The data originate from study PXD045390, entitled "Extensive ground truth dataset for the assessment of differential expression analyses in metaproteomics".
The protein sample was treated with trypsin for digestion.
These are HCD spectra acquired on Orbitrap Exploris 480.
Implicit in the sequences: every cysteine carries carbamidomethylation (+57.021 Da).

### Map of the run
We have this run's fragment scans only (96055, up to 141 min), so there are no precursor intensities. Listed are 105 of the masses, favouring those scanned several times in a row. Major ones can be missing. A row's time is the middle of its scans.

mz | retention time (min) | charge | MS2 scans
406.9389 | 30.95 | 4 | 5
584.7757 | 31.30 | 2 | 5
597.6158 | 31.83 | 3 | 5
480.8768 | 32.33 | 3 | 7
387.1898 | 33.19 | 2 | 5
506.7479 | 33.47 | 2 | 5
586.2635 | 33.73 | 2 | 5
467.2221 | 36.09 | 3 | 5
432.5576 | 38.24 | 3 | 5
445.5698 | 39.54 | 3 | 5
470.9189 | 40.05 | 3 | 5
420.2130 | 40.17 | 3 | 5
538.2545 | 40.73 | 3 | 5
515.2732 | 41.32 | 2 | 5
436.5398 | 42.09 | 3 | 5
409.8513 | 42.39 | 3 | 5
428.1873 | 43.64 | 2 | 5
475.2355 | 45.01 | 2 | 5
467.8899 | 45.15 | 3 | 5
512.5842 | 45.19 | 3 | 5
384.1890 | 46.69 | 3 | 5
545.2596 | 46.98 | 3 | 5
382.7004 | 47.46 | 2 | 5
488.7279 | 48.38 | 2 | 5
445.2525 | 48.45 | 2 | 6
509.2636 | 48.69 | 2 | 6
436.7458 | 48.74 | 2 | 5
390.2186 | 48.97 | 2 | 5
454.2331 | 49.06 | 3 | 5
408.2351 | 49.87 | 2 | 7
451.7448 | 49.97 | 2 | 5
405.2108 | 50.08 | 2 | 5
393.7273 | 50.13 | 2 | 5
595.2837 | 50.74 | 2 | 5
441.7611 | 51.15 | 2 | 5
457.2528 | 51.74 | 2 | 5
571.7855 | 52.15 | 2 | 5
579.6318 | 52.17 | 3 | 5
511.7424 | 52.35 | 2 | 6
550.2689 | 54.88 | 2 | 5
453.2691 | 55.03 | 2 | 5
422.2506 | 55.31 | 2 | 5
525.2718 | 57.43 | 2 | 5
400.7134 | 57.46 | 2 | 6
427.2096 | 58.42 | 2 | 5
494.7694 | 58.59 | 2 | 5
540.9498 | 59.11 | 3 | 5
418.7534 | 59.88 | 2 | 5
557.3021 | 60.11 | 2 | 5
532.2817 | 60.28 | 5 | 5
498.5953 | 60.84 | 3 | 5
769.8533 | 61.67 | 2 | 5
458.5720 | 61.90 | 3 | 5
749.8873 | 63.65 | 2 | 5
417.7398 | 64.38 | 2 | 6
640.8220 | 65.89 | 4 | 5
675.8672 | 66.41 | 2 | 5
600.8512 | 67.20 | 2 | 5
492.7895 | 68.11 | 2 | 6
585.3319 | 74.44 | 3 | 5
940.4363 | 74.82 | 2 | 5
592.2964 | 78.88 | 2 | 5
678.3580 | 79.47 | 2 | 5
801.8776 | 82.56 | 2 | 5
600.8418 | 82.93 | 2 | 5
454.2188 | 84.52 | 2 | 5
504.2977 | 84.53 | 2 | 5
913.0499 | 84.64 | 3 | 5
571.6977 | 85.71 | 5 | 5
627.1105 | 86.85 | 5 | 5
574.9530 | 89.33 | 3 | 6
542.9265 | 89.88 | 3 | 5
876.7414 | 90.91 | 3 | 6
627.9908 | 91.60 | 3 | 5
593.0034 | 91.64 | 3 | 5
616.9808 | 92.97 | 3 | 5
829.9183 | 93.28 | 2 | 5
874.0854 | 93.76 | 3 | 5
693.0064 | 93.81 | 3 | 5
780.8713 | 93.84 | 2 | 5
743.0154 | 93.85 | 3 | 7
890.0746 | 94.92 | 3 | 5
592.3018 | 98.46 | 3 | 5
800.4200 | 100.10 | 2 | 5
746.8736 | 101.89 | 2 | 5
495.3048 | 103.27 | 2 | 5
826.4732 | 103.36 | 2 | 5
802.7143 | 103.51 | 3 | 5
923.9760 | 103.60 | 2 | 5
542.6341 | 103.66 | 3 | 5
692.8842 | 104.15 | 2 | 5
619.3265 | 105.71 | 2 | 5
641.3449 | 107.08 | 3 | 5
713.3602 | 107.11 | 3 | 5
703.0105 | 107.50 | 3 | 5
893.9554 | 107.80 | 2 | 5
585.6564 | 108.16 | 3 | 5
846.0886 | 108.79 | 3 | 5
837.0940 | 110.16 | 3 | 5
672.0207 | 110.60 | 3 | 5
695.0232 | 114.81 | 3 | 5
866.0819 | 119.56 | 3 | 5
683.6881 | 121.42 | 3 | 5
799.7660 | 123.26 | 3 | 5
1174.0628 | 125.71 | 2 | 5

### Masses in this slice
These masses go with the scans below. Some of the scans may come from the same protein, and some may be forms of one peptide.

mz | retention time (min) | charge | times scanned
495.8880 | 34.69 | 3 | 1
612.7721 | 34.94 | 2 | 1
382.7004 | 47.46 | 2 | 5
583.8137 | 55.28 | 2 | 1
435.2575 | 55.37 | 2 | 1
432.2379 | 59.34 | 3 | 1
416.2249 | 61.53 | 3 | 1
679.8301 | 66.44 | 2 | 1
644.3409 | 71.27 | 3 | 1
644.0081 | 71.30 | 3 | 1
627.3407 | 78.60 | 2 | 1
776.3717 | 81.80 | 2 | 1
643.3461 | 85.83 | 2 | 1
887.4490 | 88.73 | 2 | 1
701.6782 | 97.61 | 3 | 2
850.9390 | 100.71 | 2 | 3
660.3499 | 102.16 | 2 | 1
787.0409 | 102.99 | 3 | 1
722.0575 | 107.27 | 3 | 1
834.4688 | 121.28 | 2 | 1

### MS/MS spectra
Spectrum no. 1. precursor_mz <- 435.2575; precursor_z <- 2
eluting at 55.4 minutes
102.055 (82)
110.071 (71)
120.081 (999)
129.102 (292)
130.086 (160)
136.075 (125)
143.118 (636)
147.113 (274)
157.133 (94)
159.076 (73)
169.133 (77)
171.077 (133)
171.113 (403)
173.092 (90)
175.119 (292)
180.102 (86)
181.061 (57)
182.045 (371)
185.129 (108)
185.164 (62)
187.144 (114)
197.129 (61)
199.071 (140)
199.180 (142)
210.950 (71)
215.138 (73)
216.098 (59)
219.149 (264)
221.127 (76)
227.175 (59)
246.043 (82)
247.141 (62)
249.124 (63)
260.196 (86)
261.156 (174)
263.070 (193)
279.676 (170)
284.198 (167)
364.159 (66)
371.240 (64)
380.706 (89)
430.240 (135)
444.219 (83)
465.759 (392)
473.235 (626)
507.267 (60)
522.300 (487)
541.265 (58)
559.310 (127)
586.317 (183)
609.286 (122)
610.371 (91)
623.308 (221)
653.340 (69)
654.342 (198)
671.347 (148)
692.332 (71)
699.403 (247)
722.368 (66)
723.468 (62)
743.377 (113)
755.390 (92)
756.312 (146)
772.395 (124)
Assignment: AVLLPDNK
Certainty: 85%
Competing matches: -
Marked peaks: 129.102 -> y1-H2O; 130.086 -> y1-NH3; 143.118 -> a2; 147.113 -> y1; 171.113 -> b2; 261.156 -> y2; 284.198 -> b3; 473.235 -> y4; 586.317 -> y5; 699.403 -> y6

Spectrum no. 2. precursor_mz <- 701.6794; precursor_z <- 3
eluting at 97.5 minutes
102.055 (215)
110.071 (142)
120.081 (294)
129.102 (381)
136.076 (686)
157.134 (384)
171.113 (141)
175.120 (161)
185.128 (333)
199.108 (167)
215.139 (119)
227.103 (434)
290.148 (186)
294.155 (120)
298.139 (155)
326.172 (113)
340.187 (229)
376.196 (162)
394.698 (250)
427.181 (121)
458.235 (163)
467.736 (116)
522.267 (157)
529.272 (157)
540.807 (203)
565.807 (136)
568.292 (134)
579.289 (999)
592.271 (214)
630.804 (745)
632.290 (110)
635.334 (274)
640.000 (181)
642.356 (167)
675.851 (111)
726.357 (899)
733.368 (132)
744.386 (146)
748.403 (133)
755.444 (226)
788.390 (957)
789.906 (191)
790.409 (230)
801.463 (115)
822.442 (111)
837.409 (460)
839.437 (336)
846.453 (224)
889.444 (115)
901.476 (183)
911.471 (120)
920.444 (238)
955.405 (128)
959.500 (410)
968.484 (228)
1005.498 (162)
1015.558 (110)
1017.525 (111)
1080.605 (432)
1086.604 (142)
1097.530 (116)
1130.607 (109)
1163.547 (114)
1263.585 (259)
Assignment: GHVVEISDPAEEIFPYSGR at M+1
Certainty: 99%
Competing matches: -
Marked peaks: 102.055 -> imm. E; 110.071 -> imm. H; 120.081 -> imm. F; 136.076 -> imm. Y; 175.120 -> y1; 290.148 -> y5++; 294.155 -> b3; 298.139 -> int PAE; 427.181 -> int PAEE; 467.736 -> b9++; 522.267 -> b5; 579.289 -> y5; 632.290 -> b12++; 726.357 -> y6; 837.409 -> b8; 839.437 -> y7; 968.484 -> y8; 1005.498 -> b10; 1097.530 -> y9; 1263.585 -> b12

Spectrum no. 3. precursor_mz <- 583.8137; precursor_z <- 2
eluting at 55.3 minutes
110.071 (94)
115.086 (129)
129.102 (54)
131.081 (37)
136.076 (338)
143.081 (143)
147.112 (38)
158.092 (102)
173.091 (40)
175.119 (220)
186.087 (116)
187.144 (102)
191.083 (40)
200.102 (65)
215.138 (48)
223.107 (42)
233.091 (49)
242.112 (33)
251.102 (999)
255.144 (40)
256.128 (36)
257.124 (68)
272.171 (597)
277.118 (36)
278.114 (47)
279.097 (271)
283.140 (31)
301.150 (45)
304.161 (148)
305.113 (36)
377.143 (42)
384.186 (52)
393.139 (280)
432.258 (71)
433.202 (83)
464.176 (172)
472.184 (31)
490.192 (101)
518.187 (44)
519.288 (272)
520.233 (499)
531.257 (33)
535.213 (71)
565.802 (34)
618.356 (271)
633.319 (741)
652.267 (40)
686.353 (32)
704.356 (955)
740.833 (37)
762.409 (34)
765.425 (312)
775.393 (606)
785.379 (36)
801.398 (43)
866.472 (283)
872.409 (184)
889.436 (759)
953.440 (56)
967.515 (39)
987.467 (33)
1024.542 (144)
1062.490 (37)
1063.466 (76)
Assignment: AAGTTFVSGTVR
Certainty: 99%
Competing matches: -
Marked peaks: 115.086 -> a2; 143.081 -> b2; 158.092 -> y1-NH3; 175.119 -> y1; 200.102 -> b3; 283.140 -> b4-H2O; 301.150 -> b4; 384.186 -> b5-H2O; 432.258 -> y4; 519.288 -> y5; 531.257 -> b6-H2O; 618.356 -> y6; 765.425 -> y7; 866.472 -> y8; 967.515 -> y9; 1024.542 -> y10
Probable second peptide in the scan: DYNAALSEER (2+), giving 279.097 -> b2; 304.161 -> y2; 393.139 -> b3; 433.202 -> y3; 464.176 -> b4; 520.233 -> y4; 535.213 -> b5; 633.319 -> y5; 704.356 -> y6; 775.393 -> y7; 889.436 -> y8

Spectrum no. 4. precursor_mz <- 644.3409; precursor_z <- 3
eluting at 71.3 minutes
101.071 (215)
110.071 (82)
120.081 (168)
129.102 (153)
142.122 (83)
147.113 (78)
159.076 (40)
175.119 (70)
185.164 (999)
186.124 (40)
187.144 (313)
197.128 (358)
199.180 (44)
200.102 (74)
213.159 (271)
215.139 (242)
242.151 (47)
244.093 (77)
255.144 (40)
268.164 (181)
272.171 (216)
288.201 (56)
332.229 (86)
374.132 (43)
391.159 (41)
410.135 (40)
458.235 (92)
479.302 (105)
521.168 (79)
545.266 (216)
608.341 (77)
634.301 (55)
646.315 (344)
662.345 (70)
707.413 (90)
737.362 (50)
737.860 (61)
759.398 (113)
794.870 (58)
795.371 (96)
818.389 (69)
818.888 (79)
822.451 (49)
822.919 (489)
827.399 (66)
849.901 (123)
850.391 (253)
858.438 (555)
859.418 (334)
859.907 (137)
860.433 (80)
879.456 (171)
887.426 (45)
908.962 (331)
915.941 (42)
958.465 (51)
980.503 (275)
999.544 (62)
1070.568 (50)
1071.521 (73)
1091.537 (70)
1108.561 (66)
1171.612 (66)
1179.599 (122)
Assignment: ITAPARPESFTLTSGEPR at M+1
Certainty: 99%
Competing matches: -
Marked peaks: 120.081 -> imm. F; 175.119 -> y1; 187.144 -> a2; 197.128 -> b2-H2O; 215.139 -> b2; 255.144 -> y2-NH3; 268.164 -> b3-H2O; 272.171 -> y2; 458.235 -> y4; 545.266 -> y5; 646.315 -> y6; 707.413 -> b7; 759.398 -> y7; 822.919 -> y15++; 858.438 -> y16++; 908.962 -> y17++; 1070.568 -> b10; 1171.612 -> b11

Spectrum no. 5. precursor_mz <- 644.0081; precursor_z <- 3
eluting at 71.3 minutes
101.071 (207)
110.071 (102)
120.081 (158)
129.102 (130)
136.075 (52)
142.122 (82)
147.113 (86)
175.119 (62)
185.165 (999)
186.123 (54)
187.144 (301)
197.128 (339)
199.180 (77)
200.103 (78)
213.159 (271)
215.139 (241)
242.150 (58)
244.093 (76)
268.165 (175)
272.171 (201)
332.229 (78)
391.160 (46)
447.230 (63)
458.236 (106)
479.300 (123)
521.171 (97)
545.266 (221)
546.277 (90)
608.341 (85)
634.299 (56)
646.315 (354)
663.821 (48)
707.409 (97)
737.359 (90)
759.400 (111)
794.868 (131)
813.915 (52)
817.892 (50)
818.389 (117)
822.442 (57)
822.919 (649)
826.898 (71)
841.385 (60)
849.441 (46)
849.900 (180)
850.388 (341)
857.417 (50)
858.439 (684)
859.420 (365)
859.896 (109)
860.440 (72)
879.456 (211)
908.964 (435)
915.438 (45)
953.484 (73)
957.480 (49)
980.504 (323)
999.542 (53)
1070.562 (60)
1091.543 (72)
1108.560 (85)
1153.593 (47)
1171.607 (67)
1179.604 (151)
Assignment: ITAPARPESFTLTSGEPR
Certainty: 99%
Competing matches: -
Marked peaks: 120.081 -> imm. F; 175.119 -> y1; 187.144 -> a2; 197.128 -> b2-H2O; 215.139 -> b2; 268.165 -> b3-H2O; 272.171 -> y2; 458.236 -> y4; 545.266 -> y5; 646.315 -> y6; 759.400 -> y7; 813.915 -> y15-H2O++; 822.919 -> y15++; 858.439 -> y16++; 860.440 -> y8; 908.964 -> y17++; 1070.562 -> b10; 1153.593 -> b11-H2O; 1171.607 -> b11
Probable second peptide in the scan: VIQDFM[Oxidation]AQTGDVEFGKK (3+), giving 147.113 -> y1; 213.159 -> b2; 332.229 -> y3; 479.300 -> y4; 608.341 -> y5; 707.409 -> y6; 879.456 -> y8; 980.504 -> y9; 1108.560 -> y10; 1179.604 -> y11

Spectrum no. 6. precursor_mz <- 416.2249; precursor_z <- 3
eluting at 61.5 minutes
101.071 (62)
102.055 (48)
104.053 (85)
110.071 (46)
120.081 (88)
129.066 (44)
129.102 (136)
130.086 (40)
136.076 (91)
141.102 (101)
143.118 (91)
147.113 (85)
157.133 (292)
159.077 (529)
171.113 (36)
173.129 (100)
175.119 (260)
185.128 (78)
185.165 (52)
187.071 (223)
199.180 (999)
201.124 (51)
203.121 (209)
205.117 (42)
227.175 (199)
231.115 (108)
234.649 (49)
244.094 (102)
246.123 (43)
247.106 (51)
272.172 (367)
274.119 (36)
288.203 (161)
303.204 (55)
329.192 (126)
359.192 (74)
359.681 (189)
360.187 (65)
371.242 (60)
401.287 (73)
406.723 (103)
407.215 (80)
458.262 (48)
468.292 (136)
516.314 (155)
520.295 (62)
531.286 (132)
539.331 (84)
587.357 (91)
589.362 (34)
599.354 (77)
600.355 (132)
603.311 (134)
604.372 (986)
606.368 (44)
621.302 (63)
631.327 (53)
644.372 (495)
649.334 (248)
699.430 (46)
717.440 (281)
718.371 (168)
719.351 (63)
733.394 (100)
Assignment: no confident match

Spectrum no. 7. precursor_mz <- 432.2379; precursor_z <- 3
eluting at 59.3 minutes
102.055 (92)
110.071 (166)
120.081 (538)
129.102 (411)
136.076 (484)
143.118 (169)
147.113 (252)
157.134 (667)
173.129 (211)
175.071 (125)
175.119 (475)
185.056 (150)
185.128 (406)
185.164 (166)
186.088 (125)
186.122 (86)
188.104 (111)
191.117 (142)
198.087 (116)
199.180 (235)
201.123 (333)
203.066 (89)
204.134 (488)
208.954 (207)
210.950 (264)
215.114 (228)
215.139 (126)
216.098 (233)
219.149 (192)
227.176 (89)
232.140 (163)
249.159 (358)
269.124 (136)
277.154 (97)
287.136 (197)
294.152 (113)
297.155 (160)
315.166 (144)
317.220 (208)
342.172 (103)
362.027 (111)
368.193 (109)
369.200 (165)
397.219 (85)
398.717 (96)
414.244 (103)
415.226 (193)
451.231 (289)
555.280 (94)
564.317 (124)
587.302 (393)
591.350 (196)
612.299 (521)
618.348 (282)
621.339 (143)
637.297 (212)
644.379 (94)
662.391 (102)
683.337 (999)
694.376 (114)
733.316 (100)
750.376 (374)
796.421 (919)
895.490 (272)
Assignment: IANTVIAGWHGR
Certainty: 99%
Competing matches: -
Marked peaks: 110.071 -> imm. H; 157.134 -> a2; 175.119 -> y1; 185.128 -> b2; 215.114 -> y2-NH3; 232.140 -> y2; 269.124 -> int ANT-H2O; 287.136 -> int ANT; 297.155 -> int NTV-H2O; 315.166 -> int NTV; 342.172 -> y6++; 369.200 -> y3; 398.717 -> y7++; 555.280 -> y4; 612.299 -> y5; 683.337 -> y6; 796.421 -> y7; 895.490 -> y8

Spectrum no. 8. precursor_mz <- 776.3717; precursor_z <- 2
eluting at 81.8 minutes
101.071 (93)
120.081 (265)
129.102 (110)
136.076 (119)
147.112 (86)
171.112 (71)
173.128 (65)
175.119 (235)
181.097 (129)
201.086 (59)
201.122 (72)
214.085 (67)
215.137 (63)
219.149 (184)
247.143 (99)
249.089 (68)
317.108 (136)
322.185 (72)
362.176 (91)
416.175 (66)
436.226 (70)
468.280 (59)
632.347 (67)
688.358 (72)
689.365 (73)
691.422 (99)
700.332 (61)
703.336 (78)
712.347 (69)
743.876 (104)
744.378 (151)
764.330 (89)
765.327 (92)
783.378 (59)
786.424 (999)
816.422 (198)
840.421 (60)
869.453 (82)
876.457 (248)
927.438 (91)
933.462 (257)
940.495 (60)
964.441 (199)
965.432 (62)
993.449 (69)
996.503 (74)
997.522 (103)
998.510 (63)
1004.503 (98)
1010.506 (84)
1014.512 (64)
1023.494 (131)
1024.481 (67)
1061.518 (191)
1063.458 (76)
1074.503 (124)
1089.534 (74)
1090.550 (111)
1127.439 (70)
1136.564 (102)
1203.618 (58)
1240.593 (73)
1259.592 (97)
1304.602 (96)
Assignment: not identified
Part of the spectrum fits: VFDQGAM[Oxidation]PGPVNFR (2+), giving 175.119 -> y1; 247.143 -> b2; 322.185 -> y2; 632.347 -> y5; 765.327 -> b7; 786.424 -> y7; 933.462 -> y8; 1004.503 -> y9; 1061.518 -> y10; 1304.602 -> y12

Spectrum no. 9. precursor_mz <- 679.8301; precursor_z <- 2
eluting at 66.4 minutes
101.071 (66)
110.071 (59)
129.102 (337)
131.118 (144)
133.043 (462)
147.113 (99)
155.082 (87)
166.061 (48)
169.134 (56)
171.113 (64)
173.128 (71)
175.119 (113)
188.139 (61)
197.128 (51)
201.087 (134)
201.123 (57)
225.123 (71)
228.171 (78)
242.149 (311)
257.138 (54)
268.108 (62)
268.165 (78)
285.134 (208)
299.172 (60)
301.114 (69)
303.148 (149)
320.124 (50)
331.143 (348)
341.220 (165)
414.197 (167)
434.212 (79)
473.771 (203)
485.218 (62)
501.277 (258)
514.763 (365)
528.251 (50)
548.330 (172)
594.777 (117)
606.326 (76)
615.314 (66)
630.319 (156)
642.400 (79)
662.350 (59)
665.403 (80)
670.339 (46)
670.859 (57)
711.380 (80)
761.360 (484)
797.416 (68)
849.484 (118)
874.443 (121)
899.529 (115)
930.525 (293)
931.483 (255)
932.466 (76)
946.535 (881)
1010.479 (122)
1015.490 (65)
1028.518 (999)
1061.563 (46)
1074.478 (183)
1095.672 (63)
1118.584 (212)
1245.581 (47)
Assignment: IGCPGIMEPASAR
Certainty: 99%
Competing matches: -
Marked peaks: 133.043 -> imm. C(cam); 171.113 -> b2; 175.119 -> y1; 268.165 -> int PGI; 303.148 -> a3; 331.143 -> b3; 485.218 -> b5; 501.277 -> y5; 514.763 -> y10++; 528.251 -> int PGIME; 594.777 -> y11++; 630.319 -> y6; 761.360 -> y7; 874.443 -> y8; 1028.518 -> y10; 1245.581 -> y12

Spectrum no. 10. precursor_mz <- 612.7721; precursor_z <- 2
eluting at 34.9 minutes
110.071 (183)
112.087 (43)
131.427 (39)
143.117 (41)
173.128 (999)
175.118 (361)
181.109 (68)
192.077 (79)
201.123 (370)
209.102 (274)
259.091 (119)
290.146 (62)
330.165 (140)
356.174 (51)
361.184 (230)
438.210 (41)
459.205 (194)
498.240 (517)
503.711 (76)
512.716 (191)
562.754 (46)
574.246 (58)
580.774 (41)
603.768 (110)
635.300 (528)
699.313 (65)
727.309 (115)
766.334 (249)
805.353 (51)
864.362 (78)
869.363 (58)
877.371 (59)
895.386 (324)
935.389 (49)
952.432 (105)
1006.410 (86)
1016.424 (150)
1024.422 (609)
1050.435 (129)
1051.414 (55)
Assignment: DLTEESPYDR
Certainty: 90%
Competing matches: -
Marked peaks: 112.087 -> imm. R-NH3; 175.118 -> y1; 201.123 -> a2; 290.146 -> y2; 330.165 -> b3; 459.205 -> b4; 603.768 -> prec-H2O++; 766.334 -> y6; 877.371 -> y7-H2O; 895.386 -> y7; 935.389 -> b8; 1050.435 -> b9

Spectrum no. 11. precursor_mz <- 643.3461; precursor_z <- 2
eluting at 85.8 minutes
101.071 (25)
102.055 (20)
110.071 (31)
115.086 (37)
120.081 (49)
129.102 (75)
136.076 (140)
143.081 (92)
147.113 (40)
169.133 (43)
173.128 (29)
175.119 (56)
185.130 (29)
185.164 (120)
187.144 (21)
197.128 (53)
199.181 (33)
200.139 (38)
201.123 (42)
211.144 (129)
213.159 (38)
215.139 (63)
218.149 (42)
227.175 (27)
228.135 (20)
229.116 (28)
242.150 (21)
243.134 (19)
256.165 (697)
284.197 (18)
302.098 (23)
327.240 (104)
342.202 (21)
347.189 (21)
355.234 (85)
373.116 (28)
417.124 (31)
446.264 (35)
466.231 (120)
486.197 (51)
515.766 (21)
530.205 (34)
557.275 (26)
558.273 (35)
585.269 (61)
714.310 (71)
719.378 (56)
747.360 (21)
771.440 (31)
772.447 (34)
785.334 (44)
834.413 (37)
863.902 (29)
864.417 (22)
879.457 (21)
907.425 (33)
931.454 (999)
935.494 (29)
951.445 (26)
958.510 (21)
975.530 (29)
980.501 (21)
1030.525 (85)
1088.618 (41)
Assignment: AALVPDCLVEAK
Certainty: 99%
Competing matches: -
Marked peaks: 102.055 -> imm. E; 115.086 -> a2; 129.102 -> y1-H2O; 143.081 -> b2; 147.113 -> y1; 169.133 -> int VP-CO; 185.130 -> int AL; 185.164 -> int LV-CO; 197.128 -> int VP; 200.139 -> y2-H2O; 201.123 -> y2-NH3; 213.159 -> int LV; 218.149 -> y2; 229.116 -> int VE; 256.165 -> b3; 284.197 -> int ALV; 327.240 -> a4; 342.202 -> int LVE; 347.189 -> y3; 355.234 -> b4; 373.116 -> int PDC; 446.264 -> y4; 466.231 -> y8++; 515.766 -> y9++; 585.269 -> int PDCLV; 714.310 -> int PDCLVE; 719.378 -> y6; 931.454 -> y8; 1030.525 -> y9

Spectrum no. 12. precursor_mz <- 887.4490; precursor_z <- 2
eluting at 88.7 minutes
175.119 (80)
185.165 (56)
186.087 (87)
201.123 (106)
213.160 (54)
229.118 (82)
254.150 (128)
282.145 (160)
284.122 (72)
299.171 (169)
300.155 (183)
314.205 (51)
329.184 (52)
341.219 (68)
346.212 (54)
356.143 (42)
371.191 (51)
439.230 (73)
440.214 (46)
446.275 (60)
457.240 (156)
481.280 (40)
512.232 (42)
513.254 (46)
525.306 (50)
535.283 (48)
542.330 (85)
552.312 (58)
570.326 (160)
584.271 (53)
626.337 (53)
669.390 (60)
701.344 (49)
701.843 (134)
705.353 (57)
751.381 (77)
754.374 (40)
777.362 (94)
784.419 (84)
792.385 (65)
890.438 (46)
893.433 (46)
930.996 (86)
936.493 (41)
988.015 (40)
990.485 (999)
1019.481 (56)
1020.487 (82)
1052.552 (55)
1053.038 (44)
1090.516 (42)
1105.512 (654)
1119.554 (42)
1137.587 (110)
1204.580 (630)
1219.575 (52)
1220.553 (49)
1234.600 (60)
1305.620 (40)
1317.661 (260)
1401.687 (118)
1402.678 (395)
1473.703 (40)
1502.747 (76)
Assignment: ASIGQIVDPTSGSDALSR
Certainty: 99%
Competing matches: -
Marked peaks: 175.119 -> y1; 185.165 -> int IV-CO; 186.087 -> int GQ; 201.123 -> int SI; 213.160 -> int IV; 254.150 -> b3-H2O; 299.171 -> int IGQ; 300.155 -> int DAL; 329.184 -> b4; 341.219 -> int QIV; 439.230 -> b5-H2O; 440.214 -> b5-NH3; 446.275 -> y4; 457.240 -> b5; 542.330 -> a6; 552.312 -> b6-H2O; 570.326 -> b6; 669.390 -> b7; 705.353 -> y7; 784.419 -> b8; 792.385 -> y8; 893.433 -> y9; 990.485 -> y10; 1105.512 -> y11; 1204.580 -> y12; 1317.661 -> y13; 1502.747 -> y15

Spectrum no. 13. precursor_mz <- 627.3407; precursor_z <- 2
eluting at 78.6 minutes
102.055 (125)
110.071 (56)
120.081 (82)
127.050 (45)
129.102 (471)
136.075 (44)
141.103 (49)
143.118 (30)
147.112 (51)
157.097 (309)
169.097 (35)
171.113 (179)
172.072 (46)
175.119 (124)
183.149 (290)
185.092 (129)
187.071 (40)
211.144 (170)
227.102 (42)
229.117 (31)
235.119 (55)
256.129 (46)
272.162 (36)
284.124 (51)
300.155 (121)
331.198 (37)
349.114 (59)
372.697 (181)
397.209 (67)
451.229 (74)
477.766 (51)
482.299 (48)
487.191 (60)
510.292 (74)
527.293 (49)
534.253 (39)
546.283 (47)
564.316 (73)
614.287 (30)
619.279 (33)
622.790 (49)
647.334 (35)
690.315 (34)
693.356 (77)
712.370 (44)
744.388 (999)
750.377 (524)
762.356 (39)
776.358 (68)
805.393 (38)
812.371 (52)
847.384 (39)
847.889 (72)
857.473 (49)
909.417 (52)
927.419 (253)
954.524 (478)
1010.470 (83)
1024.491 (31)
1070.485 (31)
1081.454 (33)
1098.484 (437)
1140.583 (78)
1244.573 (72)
Assignment: LGEPIPLETER
Certainty: 99%
Competing matches: -
Marked peaks: 102.055 -> imm. E; 143.118 -> a2; 171.113 -> b2; 175.119 -> y1; 272.162 -> a3; 284.124 -> int GEP; 300.155 -> b3; 372.697 -> y6++; 397.209 -> b4; 477.766 -> y8++; 482.299 -> a5; 510.292 -> b5; 534.253 -> y4; 647.334 -> y5; 744.388 -> y6; 857.473 -> y7; 954.524 -> y8; 1140.583 -> y10
Probable second peptide in the scan: SPAGSSFPHTFTDQWGR (3+), giving 185.092 -> b2; 256.129 -> b3; 762.356 -> y6; 909.417 -> y7; 1010.470 -> y8; 1244.573 -> y10

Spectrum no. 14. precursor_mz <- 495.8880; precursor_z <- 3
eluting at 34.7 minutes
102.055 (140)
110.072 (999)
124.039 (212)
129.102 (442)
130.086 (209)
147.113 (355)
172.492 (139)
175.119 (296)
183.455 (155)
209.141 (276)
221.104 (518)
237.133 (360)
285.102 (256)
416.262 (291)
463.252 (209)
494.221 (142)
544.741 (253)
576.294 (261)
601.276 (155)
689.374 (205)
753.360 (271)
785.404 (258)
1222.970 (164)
Assignment: M[Oxidation]HITGGCHCGAIR
Certainty: 99%
Competing matches: -
Marked peaks: 110.072 -> imm. H; 175.119 -> y1; 221.104 -> b2-CH4SO; 285.102 -> b2; 416.262 -> y4; 494.221 -> y9++; 544.741 -> y10++; 576.294 -> y5

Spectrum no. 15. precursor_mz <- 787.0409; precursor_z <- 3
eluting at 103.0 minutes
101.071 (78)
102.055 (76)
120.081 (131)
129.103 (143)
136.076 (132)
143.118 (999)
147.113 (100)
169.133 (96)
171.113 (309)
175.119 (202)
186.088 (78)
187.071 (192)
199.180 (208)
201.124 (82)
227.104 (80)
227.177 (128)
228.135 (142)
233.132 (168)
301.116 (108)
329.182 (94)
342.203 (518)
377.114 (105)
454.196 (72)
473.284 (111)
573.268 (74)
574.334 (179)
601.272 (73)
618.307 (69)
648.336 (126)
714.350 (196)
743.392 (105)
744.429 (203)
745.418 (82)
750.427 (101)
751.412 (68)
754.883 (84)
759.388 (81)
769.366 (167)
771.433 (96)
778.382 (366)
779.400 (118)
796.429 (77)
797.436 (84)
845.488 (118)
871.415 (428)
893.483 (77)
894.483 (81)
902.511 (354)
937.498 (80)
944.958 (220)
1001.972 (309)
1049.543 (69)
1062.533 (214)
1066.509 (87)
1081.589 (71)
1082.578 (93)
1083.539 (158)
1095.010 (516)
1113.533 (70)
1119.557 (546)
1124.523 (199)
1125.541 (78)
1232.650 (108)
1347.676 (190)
Assignment: GIGENFWQFRPYSEGESLSR
Certainty: 99%
Competing matches: -
Marked peaks: 101.071 -> imm. Q; 102.055 -> imm. E; 120.081 -> imm. F; 136.076 -> imm. Y; 143.118 -> a2; 171.113 -> b2; 175.119 -> y1; 187.071 -> int GE; 201.124 -> int SL; 228.135 -> b3; 301.116 -> int GEN; 454.196 -> b5-NH3; 601.272 -> b6-NH3; 618.307 -> b10++; 648.336 -> y6; 714.350 -> y12++; 769.366 -> y13-H2O++; 778.382 -> y13++; 871.415 -> y14++; 944.958 -> y15++; 1001.972 -> y16++; 1066.509 -> y17++; 1095.010 -> y18++; 1124.523 -> y10
Probable second peptide in the scan: LLDLGCGTGLTGGALR (2+), giving 227.177 -> b2; 342.203 -> b3; 473.284 -> y5; 574.334 -> y6; 845.488 -> y9; 902.511 -> y10; 1062.533 -> y11; 1119.557 -> y12; 1232.650 -> y13; 1347.676 -> y14

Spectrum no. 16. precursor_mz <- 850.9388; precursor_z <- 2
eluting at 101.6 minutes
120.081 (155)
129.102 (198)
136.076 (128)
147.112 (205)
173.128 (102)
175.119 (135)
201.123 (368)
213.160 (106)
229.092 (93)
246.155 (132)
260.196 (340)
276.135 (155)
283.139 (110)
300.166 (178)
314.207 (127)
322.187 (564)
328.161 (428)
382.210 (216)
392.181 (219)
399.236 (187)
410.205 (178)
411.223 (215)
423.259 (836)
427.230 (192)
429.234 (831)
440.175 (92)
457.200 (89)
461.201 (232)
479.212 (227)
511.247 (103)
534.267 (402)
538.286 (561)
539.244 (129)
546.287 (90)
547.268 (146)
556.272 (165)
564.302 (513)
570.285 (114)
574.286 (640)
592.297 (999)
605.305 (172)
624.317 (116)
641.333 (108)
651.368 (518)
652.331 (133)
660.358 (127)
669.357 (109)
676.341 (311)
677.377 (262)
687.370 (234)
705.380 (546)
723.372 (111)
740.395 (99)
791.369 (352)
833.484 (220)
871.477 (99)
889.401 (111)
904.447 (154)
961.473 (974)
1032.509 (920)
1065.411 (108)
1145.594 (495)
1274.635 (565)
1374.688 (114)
Assignment: VGGNVELAGLDAAPDFR
Certainty: 99%
Competing matches: -
Marked peaks: 120.081 -> imm. F; 129.102 -> a2; 175.119 -> y1; 229.092 -> int GGN; 300.166 -> a4; 322.187 -> y2; 328.161 -> b4; 399.236 -> a5; 410.205 -> b5-NH3; 427.230 -> b5; 534.267 -> y4; 539.244 -> b6-NH3; 556.272 -> b6; 605.305 -> y5; 652.331 -> b7-NH3; 669.357 -> b7; 676.341 -> y6; 723.372 -> b8-NH3; 740.395 -> b8; 791.369 -> y7; 904.447 -> y8; 961.473 -> y9; 1032.509 -> y10; 1145.594 -> y11; 1274.635 -> y12

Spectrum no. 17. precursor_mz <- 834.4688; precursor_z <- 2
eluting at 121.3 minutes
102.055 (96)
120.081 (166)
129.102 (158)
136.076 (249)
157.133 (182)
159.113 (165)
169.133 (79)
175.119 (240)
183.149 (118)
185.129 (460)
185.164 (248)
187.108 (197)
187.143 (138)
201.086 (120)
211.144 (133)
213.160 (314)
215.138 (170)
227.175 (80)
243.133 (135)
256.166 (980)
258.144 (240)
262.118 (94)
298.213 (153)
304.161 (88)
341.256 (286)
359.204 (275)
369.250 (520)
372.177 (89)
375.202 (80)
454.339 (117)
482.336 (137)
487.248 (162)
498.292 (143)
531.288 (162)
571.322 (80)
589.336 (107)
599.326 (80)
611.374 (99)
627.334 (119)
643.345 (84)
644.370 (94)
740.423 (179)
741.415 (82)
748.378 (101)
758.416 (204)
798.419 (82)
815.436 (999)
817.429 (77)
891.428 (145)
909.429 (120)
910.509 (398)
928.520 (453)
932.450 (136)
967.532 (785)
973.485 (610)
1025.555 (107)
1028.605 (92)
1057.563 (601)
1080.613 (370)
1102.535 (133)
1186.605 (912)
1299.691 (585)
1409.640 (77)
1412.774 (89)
Assignment: LAALLEELGNLNLER
Certainty: 99%
Competing matches: -
Marked peaks: 102.055 -> imm. E; 157.133 -> a2; 175.119 -> y1; 185.129 -> b2; 227.175 -> int LL; 243.133 -> int LE; 256.166 -> b3; 298.213 -> int ALL; 304.161 -> y2; 341.256 -> a4; 369.250 -> b4; 372.177 -> int LEE; 454.339 -> a5; 482.336 -> b5; 531.288 -> y4; 611.374 -> b6; 644.370 -> y5; 740.423 -> b7; 758.416 -> y6; 815.436 -> y7; 928.520 -> y8; 1057.563 -> y9; 1186.605 -> y10; 1299.691 -> y11; 1412.774 -> y12
Probable second peptide in the scan: TIFNLLGPLSNPAGVR (2+), giving 215.138 -> b2; 589.336 -> b5; 910.509 -> y9; 967.532 -> y10; 1080.613 -> y11

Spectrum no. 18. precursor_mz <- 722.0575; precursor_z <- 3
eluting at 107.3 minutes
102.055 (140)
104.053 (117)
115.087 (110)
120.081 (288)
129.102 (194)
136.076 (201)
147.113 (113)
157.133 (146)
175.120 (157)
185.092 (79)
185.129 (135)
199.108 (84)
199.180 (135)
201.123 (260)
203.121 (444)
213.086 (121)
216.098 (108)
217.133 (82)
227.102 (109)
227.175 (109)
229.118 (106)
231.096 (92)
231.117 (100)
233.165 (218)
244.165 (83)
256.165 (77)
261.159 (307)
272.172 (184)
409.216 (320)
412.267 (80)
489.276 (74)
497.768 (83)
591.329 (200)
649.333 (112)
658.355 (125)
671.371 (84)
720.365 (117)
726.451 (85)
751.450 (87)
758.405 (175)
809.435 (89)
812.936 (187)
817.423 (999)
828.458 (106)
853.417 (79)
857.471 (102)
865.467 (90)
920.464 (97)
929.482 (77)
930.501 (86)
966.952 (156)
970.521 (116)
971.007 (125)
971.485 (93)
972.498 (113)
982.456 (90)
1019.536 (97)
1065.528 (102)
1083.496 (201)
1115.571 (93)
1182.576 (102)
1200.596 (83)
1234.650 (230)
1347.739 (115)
Assignment: LAAALMHTPLTGGLPETAMIR
Certainty: 90%
Competing matches: -
Marked peaks: 102.055 -> imm. E; 104.053 -> imm. M; 157.133 -> a2; 175.120 -> y1; 185.129 -> b2; 216.098 -> int TGG; 256.165 -> b3; 409.216 -> y7++; 591.329 -> y5; 720.365 -> y6; 809.435 -> b8; 817.423 -> y7; 930.501 -> y8; 970.521 -> y9-NH3; 1234.650 -> b13; 1347.739 -> b14

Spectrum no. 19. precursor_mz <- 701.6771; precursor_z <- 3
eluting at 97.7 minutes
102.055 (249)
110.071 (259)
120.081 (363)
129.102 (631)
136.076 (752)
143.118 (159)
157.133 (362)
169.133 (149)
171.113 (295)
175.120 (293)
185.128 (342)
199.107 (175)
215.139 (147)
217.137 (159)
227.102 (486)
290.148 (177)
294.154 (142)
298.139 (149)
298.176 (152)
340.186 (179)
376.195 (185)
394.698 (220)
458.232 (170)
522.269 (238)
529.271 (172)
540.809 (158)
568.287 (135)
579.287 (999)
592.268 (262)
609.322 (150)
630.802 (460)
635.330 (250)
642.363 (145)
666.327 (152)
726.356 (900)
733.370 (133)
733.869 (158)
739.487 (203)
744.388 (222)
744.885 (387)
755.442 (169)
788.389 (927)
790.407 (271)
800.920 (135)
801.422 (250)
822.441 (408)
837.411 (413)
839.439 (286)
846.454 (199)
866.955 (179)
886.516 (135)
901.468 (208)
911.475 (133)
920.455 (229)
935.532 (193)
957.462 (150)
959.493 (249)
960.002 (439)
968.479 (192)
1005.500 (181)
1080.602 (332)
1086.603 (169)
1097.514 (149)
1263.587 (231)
Assignment: GHVVEISDPAEEIFPYSGR at M+1
Certainty: 99%
Competing matches: -
Marked peaks: 102.055 -> imm. E; 110.071 -> imm. H; 120.081 -> imm. F; 136.076 -> imm. Y; 175.120 -> y1; 290.148 -> y5++; 294.154 -> b3; 298.139 -> int PAE; 522.269 -> b5; 579.287 -> y5; 726.356 -> y6; 837.411 -> b8; 839.439 -> y7; 968.479 -> y8; 1005.500 -> b10; 1097.514 -> y9; 1263.587 -> b12

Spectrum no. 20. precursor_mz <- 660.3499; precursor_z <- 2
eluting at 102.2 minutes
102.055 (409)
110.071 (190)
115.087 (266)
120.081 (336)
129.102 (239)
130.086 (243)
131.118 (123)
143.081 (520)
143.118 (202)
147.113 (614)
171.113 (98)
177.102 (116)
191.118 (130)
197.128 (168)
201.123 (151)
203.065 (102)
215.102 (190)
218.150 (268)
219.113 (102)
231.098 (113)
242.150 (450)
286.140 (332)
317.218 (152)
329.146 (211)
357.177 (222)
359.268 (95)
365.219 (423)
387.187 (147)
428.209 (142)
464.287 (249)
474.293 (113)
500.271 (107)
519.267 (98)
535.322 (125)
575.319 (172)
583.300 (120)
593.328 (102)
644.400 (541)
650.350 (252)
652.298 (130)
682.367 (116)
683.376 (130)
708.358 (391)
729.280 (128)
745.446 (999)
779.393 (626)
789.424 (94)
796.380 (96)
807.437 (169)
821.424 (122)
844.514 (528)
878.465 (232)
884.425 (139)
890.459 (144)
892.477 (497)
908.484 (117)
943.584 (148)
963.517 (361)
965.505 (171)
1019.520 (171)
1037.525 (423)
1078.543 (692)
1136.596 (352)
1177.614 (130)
Assignment: AAVDALEDAVFAK
Certainty: 90%
Competing matches: -
Marked peaks: 102.055 -> imm. E; 115.087 -> a2; 120.081 -> imm. F; 129.102 -> y1-H2O; 130.086 -> y1-NH3; 143.081 -> b2; 143.118 -> int AV-CO; 147.113 -> y1; 171.113 -> int AV; 191.118 -> int FA-CO; 201.123 -> y2-NH3; 215.102 -> int VD; 218.150 -> y2; 219.113 -> int FA; 242.150 -> b3; 286.140 -> int AVD; 357.177 -> b4; 365.219 -> y3; 464.287 -> y4; 535.322 -> y5; 650.350 -> y6; 779.393 -> y7; 892.477 -> y8; 963.517 -> y9; 1078.543 -> y10; 1177.614 -> y11
Probable second peptide in the scan: IQVEHTVTEVVTGIDIVK (3+), giving 359.268 -> y3; 474.293 -> y4; 644.400 -> y6; 745.446 -> y7; 807.437 -> b7; 844.514 -> y8; 908.484 -> b8; 943.584 -> y9; 1037.525 -> b9; 1136.596 -> b10

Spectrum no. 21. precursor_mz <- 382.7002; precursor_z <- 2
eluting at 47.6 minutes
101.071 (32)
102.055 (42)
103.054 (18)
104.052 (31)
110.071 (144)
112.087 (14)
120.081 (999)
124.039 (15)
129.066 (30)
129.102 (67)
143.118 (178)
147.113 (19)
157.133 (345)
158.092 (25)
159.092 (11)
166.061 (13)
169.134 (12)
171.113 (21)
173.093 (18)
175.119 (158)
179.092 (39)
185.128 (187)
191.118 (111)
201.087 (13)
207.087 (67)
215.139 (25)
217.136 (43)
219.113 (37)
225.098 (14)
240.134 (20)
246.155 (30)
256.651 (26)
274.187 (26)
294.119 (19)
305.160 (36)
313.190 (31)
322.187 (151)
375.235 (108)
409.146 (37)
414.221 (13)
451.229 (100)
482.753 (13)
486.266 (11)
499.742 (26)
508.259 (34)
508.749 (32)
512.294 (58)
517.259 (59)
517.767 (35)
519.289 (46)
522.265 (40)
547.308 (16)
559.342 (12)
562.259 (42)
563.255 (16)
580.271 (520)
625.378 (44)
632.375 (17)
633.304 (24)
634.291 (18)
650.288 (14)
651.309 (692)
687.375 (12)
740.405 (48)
Assignment: no peptide assigned

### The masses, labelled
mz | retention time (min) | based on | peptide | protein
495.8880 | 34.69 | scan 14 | M[Oxidation]HITGGCHCGAIR | CENP-V/GFA domain-containing protein (Q1MMG0)
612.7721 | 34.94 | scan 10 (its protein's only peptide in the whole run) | DLTEESPYDR | Uncharacterized protein (A0A444HWA1) (rests on one peptide)
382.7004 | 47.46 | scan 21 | not assigned | -
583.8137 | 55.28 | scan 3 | AAGTTFVSGTVR | D-amino acid dehydrogenase (Q1MM32)
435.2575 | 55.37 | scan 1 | AVLLPDNK | D-amino acid dehydrogenase (Q1MM32)
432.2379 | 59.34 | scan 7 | IANTVIAGWHGR | DUF58 domain-containing protein (Q1MDI9)
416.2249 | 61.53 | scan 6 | not assigned | -
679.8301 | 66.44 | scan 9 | IGCPGIMEPASAR | DUF58 domain-containing protein (Q1MDI9)
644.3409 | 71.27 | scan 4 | ITAPARPESFTLTSGEPR at M+1 | CENP-V/GFA domain-containing protein (Q1MMG0)
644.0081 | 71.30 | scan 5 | ITAPARPESFTLTSGEPR | CENP-V/GFA domain-containing protein (Q1MMG0)
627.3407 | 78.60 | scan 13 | LGEPIPLETER | D-amino acid dehydrogenase (Q1MM32)
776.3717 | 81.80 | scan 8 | not assigned | -
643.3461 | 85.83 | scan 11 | AALVPDCLVEAK | DUF58 domain-containing protein (Q1MDI9)
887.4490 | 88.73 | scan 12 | ASIGQIVDPTSGSDALSR | DUF58 domain-containing protein (Q1MDI9)
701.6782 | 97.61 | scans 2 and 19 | GHVVEISDPAEEIFPYSGR at M+1 | DUF58 domain-containing protein (Q1MDI9)
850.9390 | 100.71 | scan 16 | VGGNVELAGLDAAPDFR | D-amino acid dehydrogenase (Q1MM32)
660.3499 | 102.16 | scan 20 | AAVDALEDAVFAK | Uncharacterized protein (Q1MHB0)
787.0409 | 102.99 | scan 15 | GIGENFWQFRPYSEGESLSR | DUF58 domain-containing protein (Q1MDI9)
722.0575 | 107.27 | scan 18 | LAAALMHTPLTGGLPETAMIR | DUF58 domain-containing protein (Q1MDI9)
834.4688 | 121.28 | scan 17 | LAALLEELGNLNLER | Uncharacterized protein (Q1MHB0)

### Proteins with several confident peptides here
- Scans 1, 3, 13 and 16: 4 peptides of D-amino acid dehydrogenase (RL0477, Q1MM32, Rhizobium johnstonii). These scans cover residues 196-203, 221-232, 272-282 and 317-333 of its 422 residues.
- Scans 2, 7, 9, 11, 12, 15, 18 and 19: 7 peptides of DUF58 domain-containing protein (RL3500, Q1MDI9, Rhizobium johnstonii). These scans cover residues 2-19, 24-35, 37-48, 52-71, 139-151, 157-177 and 209-227 of its 306 residues.
- Scans 4, 5 and 14: 2 peptides of CENP-V/GFA domain-containing protein (RL0351, Q1MMG0, Rhizobium johnstonii). These scans cover residues 1-13 and 41-58 of its 133 residues.
- Scans 17 and 20: 2 peptides of Uncharacterized protein (RL2163, Q1MHB0, Rhizobium johnstonii). These scans cover residues 53-80 of its 128 residues.